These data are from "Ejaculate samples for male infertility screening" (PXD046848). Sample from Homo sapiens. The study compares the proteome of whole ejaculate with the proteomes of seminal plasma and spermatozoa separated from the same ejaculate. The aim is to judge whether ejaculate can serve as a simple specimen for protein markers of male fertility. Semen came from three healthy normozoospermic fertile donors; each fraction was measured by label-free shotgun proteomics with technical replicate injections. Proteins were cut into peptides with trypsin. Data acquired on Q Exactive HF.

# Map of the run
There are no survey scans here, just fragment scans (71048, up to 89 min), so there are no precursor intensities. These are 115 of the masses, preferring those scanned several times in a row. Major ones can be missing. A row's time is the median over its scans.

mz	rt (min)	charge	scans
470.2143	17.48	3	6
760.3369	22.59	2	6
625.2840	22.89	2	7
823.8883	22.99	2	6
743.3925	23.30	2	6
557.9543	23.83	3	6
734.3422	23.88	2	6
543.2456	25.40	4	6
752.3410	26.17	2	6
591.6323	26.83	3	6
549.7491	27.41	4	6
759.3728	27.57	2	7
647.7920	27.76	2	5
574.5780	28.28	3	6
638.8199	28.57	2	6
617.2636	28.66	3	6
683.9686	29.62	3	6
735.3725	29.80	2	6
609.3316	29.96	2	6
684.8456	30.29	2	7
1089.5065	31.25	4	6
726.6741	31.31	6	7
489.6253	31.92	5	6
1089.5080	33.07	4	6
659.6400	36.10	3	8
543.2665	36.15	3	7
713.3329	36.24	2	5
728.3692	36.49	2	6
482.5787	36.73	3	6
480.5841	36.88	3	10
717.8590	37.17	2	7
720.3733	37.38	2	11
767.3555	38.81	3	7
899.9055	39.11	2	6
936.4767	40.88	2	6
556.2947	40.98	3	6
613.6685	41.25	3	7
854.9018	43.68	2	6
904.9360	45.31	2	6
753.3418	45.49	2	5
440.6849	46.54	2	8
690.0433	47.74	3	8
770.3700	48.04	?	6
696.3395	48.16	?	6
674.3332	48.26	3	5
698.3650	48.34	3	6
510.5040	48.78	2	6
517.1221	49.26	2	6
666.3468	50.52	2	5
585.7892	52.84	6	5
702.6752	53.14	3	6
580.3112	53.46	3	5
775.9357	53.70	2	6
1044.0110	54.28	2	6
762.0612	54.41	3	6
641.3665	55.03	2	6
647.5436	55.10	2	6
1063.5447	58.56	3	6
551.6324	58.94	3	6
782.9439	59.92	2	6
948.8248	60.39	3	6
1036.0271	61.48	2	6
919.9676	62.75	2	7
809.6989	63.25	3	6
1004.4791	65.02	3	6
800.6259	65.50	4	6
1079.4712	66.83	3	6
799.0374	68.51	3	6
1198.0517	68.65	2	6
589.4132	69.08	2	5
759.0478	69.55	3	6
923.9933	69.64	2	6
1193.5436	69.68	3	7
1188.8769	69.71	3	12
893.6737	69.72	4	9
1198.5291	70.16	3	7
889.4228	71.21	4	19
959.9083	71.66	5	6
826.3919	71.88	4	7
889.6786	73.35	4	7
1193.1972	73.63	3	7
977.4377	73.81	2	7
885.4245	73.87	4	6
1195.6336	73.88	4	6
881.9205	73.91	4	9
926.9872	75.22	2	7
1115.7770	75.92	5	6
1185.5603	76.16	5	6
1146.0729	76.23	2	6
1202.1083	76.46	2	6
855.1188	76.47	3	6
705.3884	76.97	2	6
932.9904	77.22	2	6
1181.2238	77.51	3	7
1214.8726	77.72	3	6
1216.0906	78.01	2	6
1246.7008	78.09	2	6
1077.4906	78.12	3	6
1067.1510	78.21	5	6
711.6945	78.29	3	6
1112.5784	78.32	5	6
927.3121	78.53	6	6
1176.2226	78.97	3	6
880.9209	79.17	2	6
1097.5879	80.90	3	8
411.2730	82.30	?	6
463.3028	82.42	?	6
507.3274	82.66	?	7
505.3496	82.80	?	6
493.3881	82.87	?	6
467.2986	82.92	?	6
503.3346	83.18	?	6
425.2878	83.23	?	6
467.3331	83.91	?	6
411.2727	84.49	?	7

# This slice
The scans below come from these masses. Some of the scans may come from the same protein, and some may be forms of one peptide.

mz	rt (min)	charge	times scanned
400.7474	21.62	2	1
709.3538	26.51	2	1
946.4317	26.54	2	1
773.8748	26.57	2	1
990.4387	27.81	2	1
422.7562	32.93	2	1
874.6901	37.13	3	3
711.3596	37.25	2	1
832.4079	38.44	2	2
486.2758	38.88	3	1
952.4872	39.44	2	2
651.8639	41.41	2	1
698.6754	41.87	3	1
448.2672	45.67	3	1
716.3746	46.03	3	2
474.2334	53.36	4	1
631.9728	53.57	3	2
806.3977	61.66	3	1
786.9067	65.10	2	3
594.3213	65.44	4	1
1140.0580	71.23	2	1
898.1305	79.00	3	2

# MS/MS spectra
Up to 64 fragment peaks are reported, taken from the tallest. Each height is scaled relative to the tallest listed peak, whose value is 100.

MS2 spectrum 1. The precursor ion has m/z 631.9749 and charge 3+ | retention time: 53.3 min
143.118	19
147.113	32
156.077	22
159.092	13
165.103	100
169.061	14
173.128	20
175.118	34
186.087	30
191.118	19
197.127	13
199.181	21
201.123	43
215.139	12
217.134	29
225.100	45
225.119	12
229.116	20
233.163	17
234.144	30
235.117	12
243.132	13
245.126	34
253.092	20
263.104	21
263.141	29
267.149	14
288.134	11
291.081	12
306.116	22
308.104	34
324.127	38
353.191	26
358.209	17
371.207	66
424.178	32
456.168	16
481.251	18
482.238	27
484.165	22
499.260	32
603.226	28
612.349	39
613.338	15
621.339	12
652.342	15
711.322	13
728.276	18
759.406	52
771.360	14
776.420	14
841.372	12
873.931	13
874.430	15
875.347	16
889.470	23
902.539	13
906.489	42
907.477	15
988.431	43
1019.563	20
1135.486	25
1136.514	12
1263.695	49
Hits:
1. FC(+57.02)ADHPFLFFIQHSK, probability 99%
Protein: Serpin B6 (SERPINB6, P35237)
Fragment ions: 147.113 (y(1)); 234.144 (y(2)); 308.104 (b(2)); 324.127 (internal ADH); 353.191 (y(3)-H2O); 358.209 (internal PFL); 371.207 (y(3)); 481.251 (y(4)-H2O); 482.238 (y(4)-NH3); 499.260 (y(4)); 612.349 (y(5)); 652.342 (internal PFLFF); 728.276 (b(6)); 759.406 (y(6)); 873.931 (y(14)^2); 874.430 (y(14)^2 isotope); 875.347 (b(7)); 889.470 (y(7)-NH3); 906.489 (y(7)); 988.431 (b(8)); 1019.563 (y(8)); 1135.486 (b(9)); 1263.695 (y(10))

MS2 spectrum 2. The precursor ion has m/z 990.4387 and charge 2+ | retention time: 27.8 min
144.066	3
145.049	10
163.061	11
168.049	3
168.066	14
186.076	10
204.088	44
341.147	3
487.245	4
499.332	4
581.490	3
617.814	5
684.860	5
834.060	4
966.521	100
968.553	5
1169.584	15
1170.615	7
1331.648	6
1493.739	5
Hits: unidentified

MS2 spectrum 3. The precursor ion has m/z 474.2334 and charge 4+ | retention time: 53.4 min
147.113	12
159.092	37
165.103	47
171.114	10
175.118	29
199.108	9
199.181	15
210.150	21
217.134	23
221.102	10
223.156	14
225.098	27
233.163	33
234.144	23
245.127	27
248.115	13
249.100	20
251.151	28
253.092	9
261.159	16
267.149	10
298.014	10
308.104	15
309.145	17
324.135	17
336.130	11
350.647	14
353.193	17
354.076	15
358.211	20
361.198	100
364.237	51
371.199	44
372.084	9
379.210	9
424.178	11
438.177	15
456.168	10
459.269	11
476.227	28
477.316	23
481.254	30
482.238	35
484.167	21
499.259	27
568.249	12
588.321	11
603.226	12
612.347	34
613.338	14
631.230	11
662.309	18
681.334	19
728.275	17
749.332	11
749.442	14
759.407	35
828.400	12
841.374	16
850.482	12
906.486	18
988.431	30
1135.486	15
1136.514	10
The same neutral mass as scan 1, at another charge and at about the same time. Recurring here: that scan's b(9), y(1), y(2), y(3), y(4), y(5), y(6) and y(7).
Hits:
1. FC(+57.02)ADHPFLFFIQHSK, probability 99%
Protein: Serpin B6 (SERPINB6, P35237)
Fragment ions: 147.113 (y(1)); 234.144 (y(2)); 308.104 (b(2)); 353.193 (y(3)-H2O); 358.211 (internal PFL); 371.199 (y(3)); 438.177 (b(7)^2); 481.254 (y(4)-H2O); 482.238 (y(4)-NH3); 499.259 (y(4)); 568.249 (b(9)^2); 612.347 (y(5)); 631.230 (b(5)); 728.275 (b(6)); 759.407 (y(6)); 906.486 (y(7)); 988.431 (b(8)); 1135.486 (b(9))

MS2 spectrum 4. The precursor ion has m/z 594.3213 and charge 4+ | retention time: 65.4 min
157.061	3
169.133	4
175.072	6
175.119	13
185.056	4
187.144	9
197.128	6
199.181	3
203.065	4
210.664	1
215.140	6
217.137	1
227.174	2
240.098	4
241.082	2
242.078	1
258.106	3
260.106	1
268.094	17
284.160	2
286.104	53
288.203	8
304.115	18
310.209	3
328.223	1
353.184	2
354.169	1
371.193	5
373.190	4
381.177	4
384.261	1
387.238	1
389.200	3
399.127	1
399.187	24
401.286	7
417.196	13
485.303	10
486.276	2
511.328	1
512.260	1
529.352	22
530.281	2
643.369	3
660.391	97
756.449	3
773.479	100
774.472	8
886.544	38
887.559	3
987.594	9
Hits:
1. STIIGESISRLFEFAGYDVLR with an M+1 precursor, probability 15%
2. LIDALVEEKLLSEETEC(+57.02)LLR with an M+1 precursor, probability 10%
Another sequence also explains some of the peaks.
Protein: Arginine--tRNA ligase, cytoplasmic (RARS1, P54136), if the peptide is right
Fragment ions (first sequence): 175.119 (y(1)); 284.160 (b(3)-H2O); 288.203 (y(2)); 353.184 (y(6)-NH3^2)

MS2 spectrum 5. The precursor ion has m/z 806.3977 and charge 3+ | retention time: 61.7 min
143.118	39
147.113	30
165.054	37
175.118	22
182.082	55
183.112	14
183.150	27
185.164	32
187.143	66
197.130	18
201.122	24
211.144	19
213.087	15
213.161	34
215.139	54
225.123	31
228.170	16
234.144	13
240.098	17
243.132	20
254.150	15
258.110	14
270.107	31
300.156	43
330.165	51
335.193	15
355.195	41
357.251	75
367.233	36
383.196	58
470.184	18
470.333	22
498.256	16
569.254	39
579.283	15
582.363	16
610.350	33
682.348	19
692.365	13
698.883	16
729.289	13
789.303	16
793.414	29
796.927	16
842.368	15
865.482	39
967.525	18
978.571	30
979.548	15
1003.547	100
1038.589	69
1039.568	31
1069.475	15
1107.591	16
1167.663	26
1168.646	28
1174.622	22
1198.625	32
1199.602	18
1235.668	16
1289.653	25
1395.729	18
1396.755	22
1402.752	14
Hits:
1. KVPDGLPSALEQLYMEHNNVY, probability 85%
Protein: Fibromodulin (FMOD, Q06828)
Fragment ions: 182.082 (y(1)); 211.144 (b(2)-NH3); 228.170 (b(2)); 582.363 (a(6)); 610.350 (b(6)); 865.482 (b(9)); 978.571 (b(10)); 1107.591 (b(11)); 1235.668 (b(12))

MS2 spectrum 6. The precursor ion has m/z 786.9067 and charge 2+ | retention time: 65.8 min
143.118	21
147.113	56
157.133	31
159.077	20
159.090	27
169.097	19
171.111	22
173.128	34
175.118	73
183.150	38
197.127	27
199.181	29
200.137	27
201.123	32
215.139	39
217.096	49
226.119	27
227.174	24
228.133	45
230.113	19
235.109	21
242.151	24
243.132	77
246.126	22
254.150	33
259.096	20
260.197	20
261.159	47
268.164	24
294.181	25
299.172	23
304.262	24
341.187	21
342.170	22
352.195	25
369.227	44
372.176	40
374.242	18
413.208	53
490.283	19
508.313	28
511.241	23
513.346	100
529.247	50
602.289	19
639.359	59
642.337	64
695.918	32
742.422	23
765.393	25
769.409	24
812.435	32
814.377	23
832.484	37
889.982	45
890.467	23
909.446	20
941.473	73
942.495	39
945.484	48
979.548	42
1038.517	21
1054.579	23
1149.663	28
Hits:
1. IEEFLEAVLC(+57.02)PPR, probability 99%
Protein: Chloride intracellular channel protein 1 (CLIC1, O00299)
Fragment ions: 175.118 (y(1)); 215.139 (a(2)); 243.132 (b(2)); 352.195 (y(3)-NH3); 369.227 (y(3)); 372.176 (b(3)); 511.241 (y(4)-H2O); 529.247 (y(4)); 642.337 (y(5)); 812.435 (y(7)); 941.473 (y(8)); 1054.579 (y(9))

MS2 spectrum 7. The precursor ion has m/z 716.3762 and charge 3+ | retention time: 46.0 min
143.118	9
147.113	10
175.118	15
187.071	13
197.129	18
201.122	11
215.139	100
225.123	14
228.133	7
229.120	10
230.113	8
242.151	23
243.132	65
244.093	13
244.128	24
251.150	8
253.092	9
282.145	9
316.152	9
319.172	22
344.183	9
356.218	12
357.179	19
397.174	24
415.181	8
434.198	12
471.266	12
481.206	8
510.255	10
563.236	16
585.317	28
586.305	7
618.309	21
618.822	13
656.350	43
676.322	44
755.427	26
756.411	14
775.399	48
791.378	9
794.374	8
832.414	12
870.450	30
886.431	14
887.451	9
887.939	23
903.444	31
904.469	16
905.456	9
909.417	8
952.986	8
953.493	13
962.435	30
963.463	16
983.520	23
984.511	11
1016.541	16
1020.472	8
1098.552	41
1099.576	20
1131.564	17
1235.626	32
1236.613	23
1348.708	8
Hits:
1. EIIQDVTLHDLDVANARPQ, probability 99%
Protein: RuvB-like 1 (RUVBL1, Q9Y265)
Fragment ions: 201.122 (internal VT); 215.139 (a(2)); 225.123 (b(2)-H2O); 229.120 (internal DL); 242.151 (internal IQ); 243.132 (b(2)); 244.093 (internal QD); 244.128 (y(2)); 251.150 (internal LH); 253.092 (internal HD); 316.152 (internal DVT); 356.218 (b(3)); 357.179 (internal IQD); 471.266 (y(4)); 481.206 (internal HDLD); 585.317 (y(5)); 618.309 (y(11)^2); 656.350 (y(6)); 755.427 (y(7)); 832.414 (y(15)^2); 870.450 (y(8)); 887.451 (y(16)-H2O^2); 887.939 (y(16)-NH3^2); 952.986 (y(17)^2); 953.493 (y(17)^2 isotope); 983.520 (y(9)); 1098.552 (y(10)); 1235.626 (y(11)); 1348.708 (y(12))

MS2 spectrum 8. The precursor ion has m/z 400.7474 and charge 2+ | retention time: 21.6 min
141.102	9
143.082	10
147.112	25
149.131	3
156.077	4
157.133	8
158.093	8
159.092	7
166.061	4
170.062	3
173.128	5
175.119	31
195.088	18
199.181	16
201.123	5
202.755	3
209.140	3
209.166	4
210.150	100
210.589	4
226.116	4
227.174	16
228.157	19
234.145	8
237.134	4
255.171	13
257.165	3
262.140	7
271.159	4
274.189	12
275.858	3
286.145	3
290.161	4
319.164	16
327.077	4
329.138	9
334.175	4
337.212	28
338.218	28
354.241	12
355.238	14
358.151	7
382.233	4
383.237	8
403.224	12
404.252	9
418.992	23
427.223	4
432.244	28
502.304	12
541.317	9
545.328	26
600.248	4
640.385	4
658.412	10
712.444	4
Hits:
1. AAILIGDK, probability 99%
Protein: Heat shock-related 70 kDa protein 2 (HSPA2, P54652)
Fragment ions: 143.082 (b(2)); 147.112 (y(1)); 262.140 (y(2)); 319.164 (y(3)); 432.244 (y(4)); 545.328 (y(5)); 658.412 (y(6))

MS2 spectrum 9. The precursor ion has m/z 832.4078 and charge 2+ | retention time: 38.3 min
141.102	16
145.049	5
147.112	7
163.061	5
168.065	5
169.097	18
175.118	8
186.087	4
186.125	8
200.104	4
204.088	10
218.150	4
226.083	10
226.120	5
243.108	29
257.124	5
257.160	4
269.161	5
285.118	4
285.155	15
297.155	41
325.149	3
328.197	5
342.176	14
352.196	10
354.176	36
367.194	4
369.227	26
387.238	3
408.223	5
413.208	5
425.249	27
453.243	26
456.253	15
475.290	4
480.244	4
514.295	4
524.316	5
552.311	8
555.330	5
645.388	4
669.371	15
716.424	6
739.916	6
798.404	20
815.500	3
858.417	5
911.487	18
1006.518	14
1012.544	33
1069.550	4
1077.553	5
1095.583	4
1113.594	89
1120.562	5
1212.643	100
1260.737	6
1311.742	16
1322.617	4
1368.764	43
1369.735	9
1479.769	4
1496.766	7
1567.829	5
Hits:
1. NQVAMNPTNTIFDAK, probability 90%
Protein: Heat shock-related 70 kDa protein 2 (HSPA2, P54652)
Fragment ions: 147.112 (y(1)); 218.150 (y(2)); 226.083 (b(2)-NH3); 243.108 (b(2)); 325.149 (b(3)-NH3); 342.176 (b(3)); 413.208 (b(4)); 480.244 (y(4)); 1006.518 (y(9)); 1120.562 (y(10))

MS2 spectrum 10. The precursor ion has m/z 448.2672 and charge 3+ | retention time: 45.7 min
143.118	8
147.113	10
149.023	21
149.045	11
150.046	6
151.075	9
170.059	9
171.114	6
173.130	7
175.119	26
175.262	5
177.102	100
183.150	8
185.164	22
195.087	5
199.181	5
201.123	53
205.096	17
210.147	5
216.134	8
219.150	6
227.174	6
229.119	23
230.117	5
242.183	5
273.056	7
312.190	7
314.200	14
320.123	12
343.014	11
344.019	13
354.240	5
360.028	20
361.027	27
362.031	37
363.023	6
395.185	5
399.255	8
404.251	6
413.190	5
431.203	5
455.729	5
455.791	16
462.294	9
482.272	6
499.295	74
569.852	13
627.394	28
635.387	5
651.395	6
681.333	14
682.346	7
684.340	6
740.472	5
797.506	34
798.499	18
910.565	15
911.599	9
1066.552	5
Hits:
1. GFDILGIKPVQR, probability 99%
Protein: Arginine--tRNA ligase, cytoplasmic (RARS1, P54136)
Fragment ions: 143.118 (internal LG-CO); 171.114 (internal LG); 175.119 (y(1)); 177.102 (a(2)); 199.181 (internal IL-CO); 201.123 (internal DI-CO); 205.096 (b(2)); 227.174 (internal IL); 229.119 (internal DI); 314.200 (y(5)^2); 320.123 (b(3)); 399.255 (y(7)^2); 455.791 (y(8)^2); 482.272 (y(4)-NH3); 499.295 (y(4)); 569.852 (y(10)^2); 627.394 (y(5)); 740.472 (y(6)); 797.506 (y(7)); 910.565 (y(8))

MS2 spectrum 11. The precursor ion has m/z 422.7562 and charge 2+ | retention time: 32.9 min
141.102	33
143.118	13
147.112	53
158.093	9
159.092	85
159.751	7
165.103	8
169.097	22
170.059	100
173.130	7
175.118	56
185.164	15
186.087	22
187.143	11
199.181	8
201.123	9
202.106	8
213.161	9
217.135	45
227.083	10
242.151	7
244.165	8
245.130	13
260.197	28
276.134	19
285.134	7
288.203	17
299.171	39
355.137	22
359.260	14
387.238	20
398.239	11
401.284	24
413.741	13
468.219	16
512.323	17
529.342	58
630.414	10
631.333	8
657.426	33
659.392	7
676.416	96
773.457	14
Hits:
1. APFQIIR, probability 99%
Protein: N-acetyltaurine hydrolase (PTER, Q96BW5)
Fragment ions: 141.102 (a(2)); 158.093 (y(1)-NH3); 169.097 (b(2)); 175.118 (y(1)); 288.203 (y(2)); 387.238 (y(6)^2); 401.284 (y(3)); 512.323 (y(4)-NH3); 529.342 (y(4)); 659.392 (y(5)-NH3); 676.416 (y(5)); 773.457 (y(6))

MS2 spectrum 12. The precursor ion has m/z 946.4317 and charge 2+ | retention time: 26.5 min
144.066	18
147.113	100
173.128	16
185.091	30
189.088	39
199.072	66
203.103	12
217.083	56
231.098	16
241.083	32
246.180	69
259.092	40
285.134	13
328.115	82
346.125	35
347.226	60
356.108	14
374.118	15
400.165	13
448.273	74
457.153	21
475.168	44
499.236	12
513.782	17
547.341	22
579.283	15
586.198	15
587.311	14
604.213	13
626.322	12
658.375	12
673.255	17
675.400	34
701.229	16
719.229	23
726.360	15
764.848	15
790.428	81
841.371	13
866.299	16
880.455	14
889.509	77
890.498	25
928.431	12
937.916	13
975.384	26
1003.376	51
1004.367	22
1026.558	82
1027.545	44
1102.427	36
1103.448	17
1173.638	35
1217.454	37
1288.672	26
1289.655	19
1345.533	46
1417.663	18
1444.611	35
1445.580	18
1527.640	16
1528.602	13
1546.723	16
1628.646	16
Hits:
1. DTEEEDFHVDQVTTVK, probability 99%
Protein: Alpha-1-antitrypsin (SERPINA1, P01009)
Fragment ions: 147.113 (y(1)); 185.091 (internal TT-H2O); 189.088 (a(2)); 199.072 (b(2)-H2O); 203.103 (internal TT); 217.083 (b(2)); 231.098 (internal TE); 241.083 (internal EE-H2O); 246.180 (y(2)); 259.092 (internal EE); 285.134 (internal FH); 328.115 (b(3)-H2O); 346.125 (b(3)); 347.226 (y(3)); 356.108 (internal EED-H2O); 374.118 (internal EED); 448.273 (y(4)); 457.153 (b(4)-H2O); 475.168 (b(4)); 513.782 (y(9)^2); 547.341 (y(5)); 586.198 (b(5)-H2O); 587.311 (y(10)^2); 604.213 (b(5)); 658.375 (y(6)-NH3); 673.255 (b(11)^2); 675.400 (y(6)); 701.229 (b(6)-H2O); 719.229 (b(6)); 790.428 (y(7)); 866.299 (b(7)); 889.509 (y(8)); 937.916 (parent-NH3^2); 1003.376 (b(8)); 1026.558 (y(9)); 1102.427 (b(9)); 1173.638 (y(10)); 1217.454 (b(10)); 1288.672 (y(11)); 1345.533 (b(11)); 1444.611 (b(12)); 1527.640 (b(13)-H2O); 1528.602 (b(13)-NH3); 1546.723 (y(13)); 1628.646 (b(14)-H2O)

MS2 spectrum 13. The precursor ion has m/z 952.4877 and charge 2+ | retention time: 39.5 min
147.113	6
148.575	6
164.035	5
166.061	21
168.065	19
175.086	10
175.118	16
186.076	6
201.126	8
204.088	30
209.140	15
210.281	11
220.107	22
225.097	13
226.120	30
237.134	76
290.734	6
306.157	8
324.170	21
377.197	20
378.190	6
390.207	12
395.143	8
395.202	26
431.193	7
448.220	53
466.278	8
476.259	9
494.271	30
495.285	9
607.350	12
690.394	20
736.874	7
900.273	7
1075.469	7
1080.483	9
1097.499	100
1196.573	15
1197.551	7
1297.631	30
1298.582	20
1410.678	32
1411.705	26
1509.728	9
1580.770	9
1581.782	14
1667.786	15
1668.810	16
Hits:
1. VHSAVITVPAYFNDSQR, probability 99%
Protein: Heat shock-related 70 kDa protein 2 (HSPA2, P54652)
Fragment ions: 175.118 (y(1)); 209.140 (a(2)); 225.097 (internal HS); 237.134 (b(2)); 306.157 (b(3)-H2O); 324.170 (b(3)); 377.197 (b(4)-H2O); 390.207 (y(3)); 395.202 (b(4)); 466.278 (a(5)); 476.259 (b(5)-H2O); 494.271 (b(5)); 607.350 (b(6)); 690.394 (b(7)-H2O); 1080.483 (y(9)-NH3); 1097.499 (y(9)); 1196.573 (y(10)); 1297.631 (y(11)); 1410.678 (y(12))

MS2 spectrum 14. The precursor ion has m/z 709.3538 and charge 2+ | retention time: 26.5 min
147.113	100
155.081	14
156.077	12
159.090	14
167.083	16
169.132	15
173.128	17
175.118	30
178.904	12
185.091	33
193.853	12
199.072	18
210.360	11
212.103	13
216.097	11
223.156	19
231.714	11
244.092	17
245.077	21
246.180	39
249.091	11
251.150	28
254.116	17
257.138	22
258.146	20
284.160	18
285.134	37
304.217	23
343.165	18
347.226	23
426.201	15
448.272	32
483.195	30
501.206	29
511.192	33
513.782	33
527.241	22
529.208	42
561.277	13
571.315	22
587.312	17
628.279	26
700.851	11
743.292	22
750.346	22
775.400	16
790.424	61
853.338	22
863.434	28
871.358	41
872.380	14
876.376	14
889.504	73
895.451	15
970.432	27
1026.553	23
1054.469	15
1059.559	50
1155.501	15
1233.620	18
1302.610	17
Relative to scan 12, this peptide measures about 474.16 Da lighter. The peaks in common include scan 12's y(2), y(3), y(4), y(7), y(8), y(9), y(9)^2 and y(10)^2. Moved by the same mass: scan 12's b(6) to 245.077 (b(2) here), b(8) to 529.208 (b(4) here), b(9) to 628.279 (b(5) here), b(10) to 743.292 (b(6) here), b(11) to 871.358 (b(7) here).
Hits:
1. EDFHVDQVTTVK, probability 99%
Protein: Alpha-1-antitrypsin (SERPINA1, P01009)
Fragment ions: 147.113 (y(1)); 216.097 (internal DQ-CO); 244.092 (internal DQ); 245.077 (b(2)); 246.180 (y(2)); 257.138 (internal FH-CO); 285.134 (internal FH); 347.226 (y(3)); 448.272 (y(4)); 501.206 (a(4)); 511.192 (b(4)-H2O); 513.782 (y(9)^2); 527.241 (b(9)-H2O^2); 529.208 (b(4)); 587.312 (y(10)^2); 628.279 (b(5)); 700.851 (parent-NH3^2); 743.292 (b(6)); 790.424 (y(7)); 853.338 (b(7)-H2O); 871.358 (b(7)); 889.504 (y(8)); 970.432 (b(8)); 1026.553 (y(9)); 1155.501 (b(10)-NH3)

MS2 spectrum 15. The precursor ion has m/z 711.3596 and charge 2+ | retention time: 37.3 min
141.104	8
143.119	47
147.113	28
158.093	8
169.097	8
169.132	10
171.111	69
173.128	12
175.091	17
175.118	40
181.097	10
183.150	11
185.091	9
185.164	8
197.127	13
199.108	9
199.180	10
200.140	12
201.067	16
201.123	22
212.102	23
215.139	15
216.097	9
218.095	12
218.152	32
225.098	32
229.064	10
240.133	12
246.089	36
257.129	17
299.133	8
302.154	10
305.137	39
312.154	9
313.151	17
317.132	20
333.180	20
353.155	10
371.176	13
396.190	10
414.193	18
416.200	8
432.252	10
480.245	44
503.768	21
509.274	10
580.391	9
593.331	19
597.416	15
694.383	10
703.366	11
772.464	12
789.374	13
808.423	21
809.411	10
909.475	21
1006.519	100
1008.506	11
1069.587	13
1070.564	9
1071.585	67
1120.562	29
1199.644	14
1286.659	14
Compared with scan 9, this peptide measures about 242.10 Da lighter. The peaks in common include that scan's y(1), y(2), y(4), y(9) and y(10). Shifted by that mass: that scan's b(4) to 171.111 (b(2) here).
Hits:
1. VAMNPTNTIFDAK, probability 99%
Protein: Heat shock-related 70 kDa protein 2 (HSPA2, P54652)
Fragment ions: 143.119 (a(2)); 147.113 (y(1)); 171.111 (b(2)); 181.097 (internal PT-H2O); 199.108 (internal PT); 200.140 (y(2)-H2O); 201.123 (y(2)-NH3); 212.102 (internal NP); 215.139 (internal TI); 216.097 (internal TN); 218.095 (internal MN-CO); 218.152 (y(2)); 246.089 (internal MN); 302.154 (b(3)); 313.151 (internal NPT); 333.180 (y(3)); 416.200 (b(4)); 480.245 (y(4)); 503.768 (y(9)^2); 593.331 (y(5)); 694.383 (y(6)); 808.423 (y(7)); 909.475 (y(8)); 1006.519 (y(9)); 1120.562 (y(10))

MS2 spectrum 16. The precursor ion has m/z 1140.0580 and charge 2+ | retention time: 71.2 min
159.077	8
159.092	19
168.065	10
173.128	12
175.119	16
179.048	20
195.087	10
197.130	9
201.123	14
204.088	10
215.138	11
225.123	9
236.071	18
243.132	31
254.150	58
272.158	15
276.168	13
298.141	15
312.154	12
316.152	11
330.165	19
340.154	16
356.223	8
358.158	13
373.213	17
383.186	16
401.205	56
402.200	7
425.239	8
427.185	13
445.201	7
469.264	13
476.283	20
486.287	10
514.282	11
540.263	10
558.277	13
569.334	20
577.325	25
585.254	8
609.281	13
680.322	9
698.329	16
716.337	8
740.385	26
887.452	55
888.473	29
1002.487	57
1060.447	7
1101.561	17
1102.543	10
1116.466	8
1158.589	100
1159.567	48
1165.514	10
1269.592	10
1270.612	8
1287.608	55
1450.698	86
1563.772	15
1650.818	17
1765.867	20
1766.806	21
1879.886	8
Hits:
1. ASIEIDSLYEGVDFYTSITR, probability 99%
Protein: Heat shock-related 70 kDa protein 2 (HSPA2, P54652)
Fragment ions: 159.077 (b(2)); 173.128 (internal SI-CO); 175.119 (y(1)); 197.130 (internal IT-H2O); 201.123 (internal SI); 215.138 (internal IT); 254.150 (b(3)-H2O); 272.158 (b(3)); 276.168 (y(2)); 298.141 (internal IDS-H2O); 312.154 (internal SIE-H2O); 316.152 (internal IDS); 330.165 (internal SIE); 383.186 (b(4)-H2O); 401.205 (b(4)); 476.283 (y(4)); 514.282 (b(5)); 577.325 (y(5)); 698.329 (b(7)-H2O); 716.337 (b(7)); 740.385 (y(6)); 887.452 (y(7)); 1002.487 (y(8)); 1101.561 (y(9)); 1158.589 (y(10)); 1269.592 (y(11)-H2O); 1270.612 (y(11)-NH3); 1287.608 (y(11)); 1450.698 (y(12)); 1563.772 (y(13)); 1650.818 (y(14))

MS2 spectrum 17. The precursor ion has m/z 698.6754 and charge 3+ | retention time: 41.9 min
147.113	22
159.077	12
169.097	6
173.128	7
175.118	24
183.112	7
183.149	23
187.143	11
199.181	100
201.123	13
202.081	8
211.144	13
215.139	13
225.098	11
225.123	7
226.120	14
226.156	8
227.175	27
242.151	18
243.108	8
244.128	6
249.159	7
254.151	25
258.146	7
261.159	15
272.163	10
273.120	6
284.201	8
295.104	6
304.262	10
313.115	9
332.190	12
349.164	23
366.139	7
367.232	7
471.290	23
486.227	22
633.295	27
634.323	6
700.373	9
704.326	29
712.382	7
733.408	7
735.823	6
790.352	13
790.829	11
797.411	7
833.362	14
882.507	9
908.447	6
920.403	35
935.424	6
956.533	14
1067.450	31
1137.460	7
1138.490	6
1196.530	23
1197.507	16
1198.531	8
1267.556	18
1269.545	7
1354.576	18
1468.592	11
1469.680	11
Hits:
1. IIGTLQNSAEFSEAFHC(+71.04)R, probability 90%
Protein: Neprilysin (MME, P08473)
Fragment ions: 159.077 (internal GT); 175.118 (y(1)); 187.143 (internal TL-CO); 199.181 (a(2)); 202.081 (internal NS); 215.139 (internal TL); 227.175 (b(2)); 242.151 (internal LQ); 243.108 (internal QN); 273.120 (internal NSA); 284.201 (b(3)); 349.164 (y(2)); 367.232 (b(4)-H2O); 486.227 (y(3)); 633.295 (y(4)); 704.326 (y(5)); 833.362 (y(6)); 920.403 (y(7)); 1196.530 (y(9)); 1267.556 (y(10)); 1354.576 (y(11))

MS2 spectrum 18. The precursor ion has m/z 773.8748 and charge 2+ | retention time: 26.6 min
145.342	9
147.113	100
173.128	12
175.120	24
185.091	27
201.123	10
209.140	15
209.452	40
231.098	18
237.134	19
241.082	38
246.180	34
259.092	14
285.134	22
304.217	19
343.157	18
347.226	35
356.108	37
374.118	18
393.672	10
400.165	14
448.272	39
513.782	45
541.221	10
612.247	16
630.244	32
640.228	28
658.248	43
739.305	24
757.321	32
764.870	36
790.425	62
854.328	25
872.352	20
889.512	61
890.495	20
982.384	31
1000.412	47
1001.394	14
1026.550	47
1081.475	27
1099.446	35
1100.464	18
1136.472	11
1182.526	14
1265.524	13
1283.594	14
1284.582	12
Against scan 14, the neutral mass is about 129.04 Da heavier. Shared peaks include scan 14's y(1), y(2), y(3), y(4), y(7), y(8), y(9) and y(9)^2. Shifted by that mass: scan 14's b(2) to 374.118 (b(3) here), b(4) to 658.248 (b(5) here), b(5) to 757.321 (b(6) here), b(6) to 872.352 (b(7) here), b(7) to 1000.412 (b(8) here).
Hits:
1. EEDFHVDQVTTVK, probability 99%
Protein: Alpha-1-antitrypsin (SERPINA1, P01009)
Fragment ions: 147.113 (y(1)); 173.128 (internal VT-CO); 201.123 (internal VT); 209.140 (internal HV-CO); 231.098 (a(2)); 237.134 (internal HV); 241.082 (b(2)-H2O); 246.180 (y(2)); 259.092 (b(2)); 285.134 (internal FH); 347.226 (y(3)); 356.108 (b(3)-H2O); 374.118 (b(3)); 448.272 (y(4)); 513.782 (y(9)^2); 640.228 (b(5)-H2O); 658.248 (b(5)); 739.305 (b(6)-H2O); 757.321 (b(6)); 764.870 (parent-H2O^2); 790.425 (y(7)); 854.328 (b(7)-H2O); 872.352 (b(7)); 889.512 (y(8)); 982.384 (b(8)-H2O); 1000.412 (b(8)); 1026.550 (y(9)); 1081.475 (b(9)-H2O); 1182.526 (b(10)-H2O)

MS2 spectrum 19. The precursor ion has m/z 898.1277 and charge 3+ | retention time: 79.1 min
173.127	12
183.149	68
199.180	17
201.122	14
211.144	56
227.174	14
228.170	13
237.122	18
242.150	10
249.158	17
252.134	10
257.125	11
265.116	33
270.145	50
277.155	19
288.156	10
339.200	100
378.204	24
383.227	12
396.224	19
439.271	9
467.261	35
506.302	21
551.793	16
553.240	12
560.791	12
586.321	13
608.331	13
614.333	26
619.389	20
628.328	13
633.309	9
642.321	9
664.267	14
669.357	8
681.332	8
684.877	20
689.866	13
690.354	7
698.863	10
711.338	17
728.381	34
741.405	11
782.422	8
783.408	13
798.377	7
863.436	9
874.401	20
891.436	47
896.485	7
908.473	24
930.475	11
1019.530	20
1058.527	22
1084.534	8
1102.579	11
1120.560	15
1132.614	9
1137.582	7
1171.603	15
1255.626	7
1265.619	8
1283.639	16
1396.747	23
Hits:
1. ILQEAGADISKTVMSHLDRTILDK with a calcium ion in place of two protons (+37.947 Da); the site is not settled, probability 30%
Protein: N-acetyltaurine hydrolase (PTER, Q96BW5), if the peptide is right
Fragment ions: 199.180 (a(2)); 227.174 (b(2)); 614.333 (b(12)^2); 783.408 (y(6)); 891.436 (y(15)^2)

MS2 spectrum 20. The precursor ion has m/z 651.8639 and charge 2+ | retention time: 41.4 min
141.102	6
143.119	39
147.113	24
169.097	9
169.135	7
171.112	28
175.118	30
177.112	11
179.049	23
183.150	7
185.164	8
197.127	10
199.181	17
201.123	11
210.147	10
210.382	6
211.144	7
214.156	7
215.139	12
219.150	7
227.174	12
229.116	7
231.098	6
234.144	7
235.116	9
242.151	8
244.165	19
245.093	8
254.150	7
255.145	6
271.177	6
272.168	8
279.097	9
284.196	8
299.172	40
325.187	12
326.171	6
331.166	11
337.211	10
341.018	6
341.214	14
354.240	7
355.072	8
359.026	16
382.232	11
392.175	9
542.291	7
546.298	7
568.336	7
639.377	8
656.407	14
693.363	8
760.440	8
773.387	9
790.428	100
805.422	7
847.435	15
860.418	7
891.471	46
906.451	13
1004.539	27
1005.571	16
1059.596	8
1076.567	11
Hits:
1. ILGLTDSVTEVR, probability 90%
Protein: Sucrase-isomaltase, intestinal (SI, P14410)
Fragment ions: 175.118 (y(1)); 199.181 (a(2)); 227.174 (b(2)); 284.196 (b(3)); 906.451 (y(8))

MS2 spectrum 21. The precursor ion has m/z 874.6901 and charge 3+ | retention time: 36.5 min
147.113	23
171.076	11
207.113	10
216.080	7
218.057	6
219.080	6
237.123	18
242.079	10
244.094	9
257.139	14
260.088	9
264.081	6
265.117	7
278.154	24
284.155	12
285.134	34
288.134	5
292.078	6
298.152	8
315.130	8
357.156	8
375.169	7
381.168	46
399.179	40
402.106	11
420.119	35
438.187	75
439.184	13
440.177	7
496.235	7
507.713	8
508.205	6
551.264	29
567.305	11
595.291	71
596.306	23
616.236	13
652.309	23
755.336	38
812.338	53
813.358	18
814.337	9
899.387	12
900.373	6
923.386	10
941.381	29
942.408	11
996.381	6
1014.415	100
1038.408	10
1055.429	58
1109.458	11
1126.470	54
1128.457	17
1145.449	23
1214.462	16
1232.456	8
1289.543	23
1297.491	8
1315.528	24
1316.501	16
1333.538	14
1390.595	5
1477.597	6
Hits:
1. HFNPVC(+57.02)GSDMSTYANEC(+57.02)TLC(+57.02)MK, probability 99%
Protein: Serine protease inhibitor Kazal-type 2 (SPINK2, P20155)
Fragment ions: 147.113 (y(1)); 218.057 (internal C(+57.02)G); 219.080 (internal MS); 237.123 (internal TY-CO); 242.079 (internal GSD-H2O); 244.094 (internal NE); 257.139 (a(2)); 260.088 (internal GSD); 264.081 (internal C(+57.02)M-CO); 265.117 (internal TY); 278.154 (y(2)); 285.134 (b(2)); 292.078 (internal C(+57.02)M); 298.152 (b(5)^2); 315.130 (internal ANE); 357.156 (internal PVC(+57.02)); 375.169 (internal C(+57.02)TL); 381.168 (b(3)-H2O); 399.179 (b(3)); 420.119 (internal C(+57.02)GSD); 438.187 (y(3)); 496.235 (b(4)); 507.713 (b(9)^2); 551.264 (y(4)); 567.305 (a(5)); 595.291 (b(5)); 616.236 (internal PVC(+57.02)GSD); 652.309 (y(5)); 755.336 (b(6)); 812.338 (b(7)); 899.387 (b(8)); 923.386 (y(7)-H2O); 941.381 (y(7)); 996.381 (b(9)-H2O); 1014.415 (b(9)); 1038.408 (y(8)-NH3); 1055.429 (y(8)); 1109.458 (y(9)-NH3); 1126.470 (y(9)); 1145.449 (b(10)); 1214.462 (b(11)-H2O); 1289.543 (y(10)); 1315.528 (b(12)-H2O); 1316.501 (b(12)-NH3); 1333.538 (b(12)); 1390.595 (y(11)); 1477.597 (y(12))

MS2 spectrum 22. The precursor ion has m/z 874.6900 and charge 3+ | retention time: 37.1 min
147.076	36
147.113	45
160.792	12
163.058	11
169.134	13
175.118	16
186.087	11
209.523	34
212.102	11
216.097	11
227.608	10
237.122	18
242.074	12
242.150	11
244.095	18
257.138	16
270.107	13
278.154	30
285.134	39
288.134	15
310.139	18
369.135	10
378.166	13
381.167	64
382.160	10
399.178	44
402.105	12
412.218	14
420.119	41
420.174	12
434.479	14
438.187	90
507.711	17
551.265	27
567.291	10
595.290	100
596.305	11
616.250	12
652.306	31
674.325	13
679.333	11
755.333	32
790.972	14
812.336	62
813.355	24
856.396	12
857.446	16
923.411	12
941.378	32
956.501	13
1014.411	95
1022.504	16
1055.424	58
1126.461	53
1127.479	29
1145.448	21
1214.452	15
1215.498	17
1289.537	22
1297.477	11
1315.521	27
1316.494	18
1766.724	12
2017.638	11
The same precursor as scan 21. Recurring here: scan 21's y(2), y(3), y(4), y(5), y(7), y(8), y(9) and y(10).
Hits:
1. HFNPVC(+57.02)GSDMSTYANEC(+57.02)TLC(+57.02)MK, probability 99%
Protein: Serine protease inhibitor Kazal-type 2 (SPINK2, P20155)
Fragment ions: 147.113 (y(1)); 186.087 (internal AN); 212.102 (internal NP); 257.138 (a(2)); 278.154 (y(2)); 285.134 (b(2)); 378.166 (b(6)^2); 381.167 (b(3)-H2O); 399.178 (b(3)); 420.119 (internal C(+57.02)GSD); 420.174 (y(3)-H2O); 438.187 (y(3)); 507.711 (b(9)^2); 551.265 (y(4)); 595.290 (b(5)); 652.306 (y(5)); 755.333 (b(6)); 812.336 (b(7)); 941.378 (y(7)); 1014.411 (b(9)); 1055.424 (y(8)); 1126.461 (y(9)); 1145.448 (b(10)); 1214.452 (b(11)-H2O); 1289.537 (y(10)); 1315.521 (b(12)-H2O); 1316.494 (b(12)-NH3)

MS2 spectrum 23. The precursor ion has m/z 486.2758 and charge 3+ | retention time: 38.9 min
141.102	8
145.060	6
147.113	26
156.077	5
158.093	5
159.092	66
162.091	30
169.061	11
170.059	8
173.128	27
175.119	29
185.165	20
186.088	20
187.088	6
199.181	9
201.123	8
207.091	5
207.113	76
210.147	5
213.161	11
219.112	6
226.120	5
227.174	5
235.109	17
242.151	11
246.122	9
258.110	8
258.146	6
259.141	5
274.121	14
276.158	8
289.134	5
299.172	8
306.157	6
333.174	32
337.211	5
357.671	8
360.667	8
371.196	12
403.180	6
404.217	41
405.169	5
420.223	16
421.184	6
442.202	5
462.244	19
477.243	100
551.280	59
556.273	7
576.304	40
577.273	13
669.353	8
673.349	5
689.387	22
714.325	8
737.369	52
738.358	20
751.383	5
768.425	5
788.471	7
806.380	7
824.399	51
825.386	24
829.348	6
Hits:
1. GQIQEIVLVGGSTR, probability 99%
Protein: Heat shock-related 70 kDa protein 2 (HSPA2, P54652)
Fragment ions: 158.093 (a(2)); 169.061 (b(2)-NH3); 175.119 (y(1)); 186.088 (b(2)); 259.141 (y(2)-NH3); 299.172 (b(3)); 371.196 (internal IQE); 420.223 (y(4)); 477.243 (y(5)); 556.273 (b(5)); 576.304 (y(6)); 669.353 (b(6)); 689.387 (y(7)); 768.425 (b(7)); 788.471 (y(8))
Probably mixed in: FSWFAGEK (2+, m/z 486.24): 147.113 (y(1)); 235.109 (b(2)); 276.158 (y(2)); 404.217 (y(4)); 421.184 (b(3)); 551.280 (y(5)); 824.399 (y(7))

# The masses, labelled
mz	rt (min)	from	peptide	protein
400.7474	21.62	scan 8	AAILIGDK	HSPA2
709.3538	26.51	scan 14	EDFHVDQVTTVK	SERPINA1
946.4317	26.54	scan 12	DTEEEDFHVDQVTTVK	SERPINA1
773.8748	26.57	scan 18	EEDFHVDQVTTVK	SERPINA1
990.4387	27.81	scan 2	not assigned	-
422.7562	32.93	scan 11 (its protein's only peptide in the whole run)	APFQIIR	PTER (rests on one peptide)
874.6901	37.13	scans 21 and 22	HFNPVC(+57.02)GSDMSTYANEC(+57.02)TLC(+57.02)MK	SPINK2
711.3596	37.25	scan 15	VAMNPTNTIFDAK	HSPA2
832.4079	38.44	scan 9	NQVAMNPTNTIFDAK	HSPA2
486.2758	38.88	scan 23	GQIQEIVLVGGSTR	HSPA2
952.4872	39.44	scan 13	VHSAVITVPAYFNDSQR	HSPA2
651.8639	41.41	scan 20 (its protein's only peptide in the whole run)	ILGLTDSVTEVR	SI (rests on one peptide)
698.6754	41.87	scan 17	IIGTLQNSAEFSEAFHC(+71.04)R	MME
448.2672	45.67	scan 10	GFDILGIKPVQR	RARS1
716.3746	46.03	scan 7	EIIQDVTLHDLDVANARPQ	RUVBL1
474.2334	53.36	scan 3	FC(+57.02)ADHPFLFFIQHSK	SERPINB6
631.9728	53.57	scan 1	FC(+57.02)ADHPFLFFIQHSK	SERPINB6
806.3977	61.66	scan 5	KVPDGLPSALEQLYMEHNNVY	FMOD
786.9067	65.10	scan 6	IEEFLEAVLC(+57.02)PPR	CLIC1
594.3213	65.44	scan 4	STIIGESISRLFEFAGYDVLR with an M+1 precursor (only a guess)	RARS1, if the peptide is right
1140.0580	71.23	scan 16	ASIEIDSLYEGVDFYTSITR	HSPA2
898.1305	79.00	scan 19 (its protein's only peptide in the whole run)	ILQEAGADISKTVMSHLDRTILDK plus a calcium ion in place of two protons (+37.947 Da), site not determined (only a guess)	PTER, if the peptide is right (rests on one peptide)

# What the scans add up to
- Scans 8, 9, 13, 15, 16 and 23: 6 peptides of Heat shock-related 70 kDa protein 2 (HSPA2, P54652). These scans cover residues 58-72, 140-156, 283-302, 332-345 and 380-387 of its 639 residues.
- Scans 12, 14 and 18: 3 peptides of Alpha-1-antitrypsin (SERPINA1, P01009). These scans cover residues 226-241 of its 418 residues.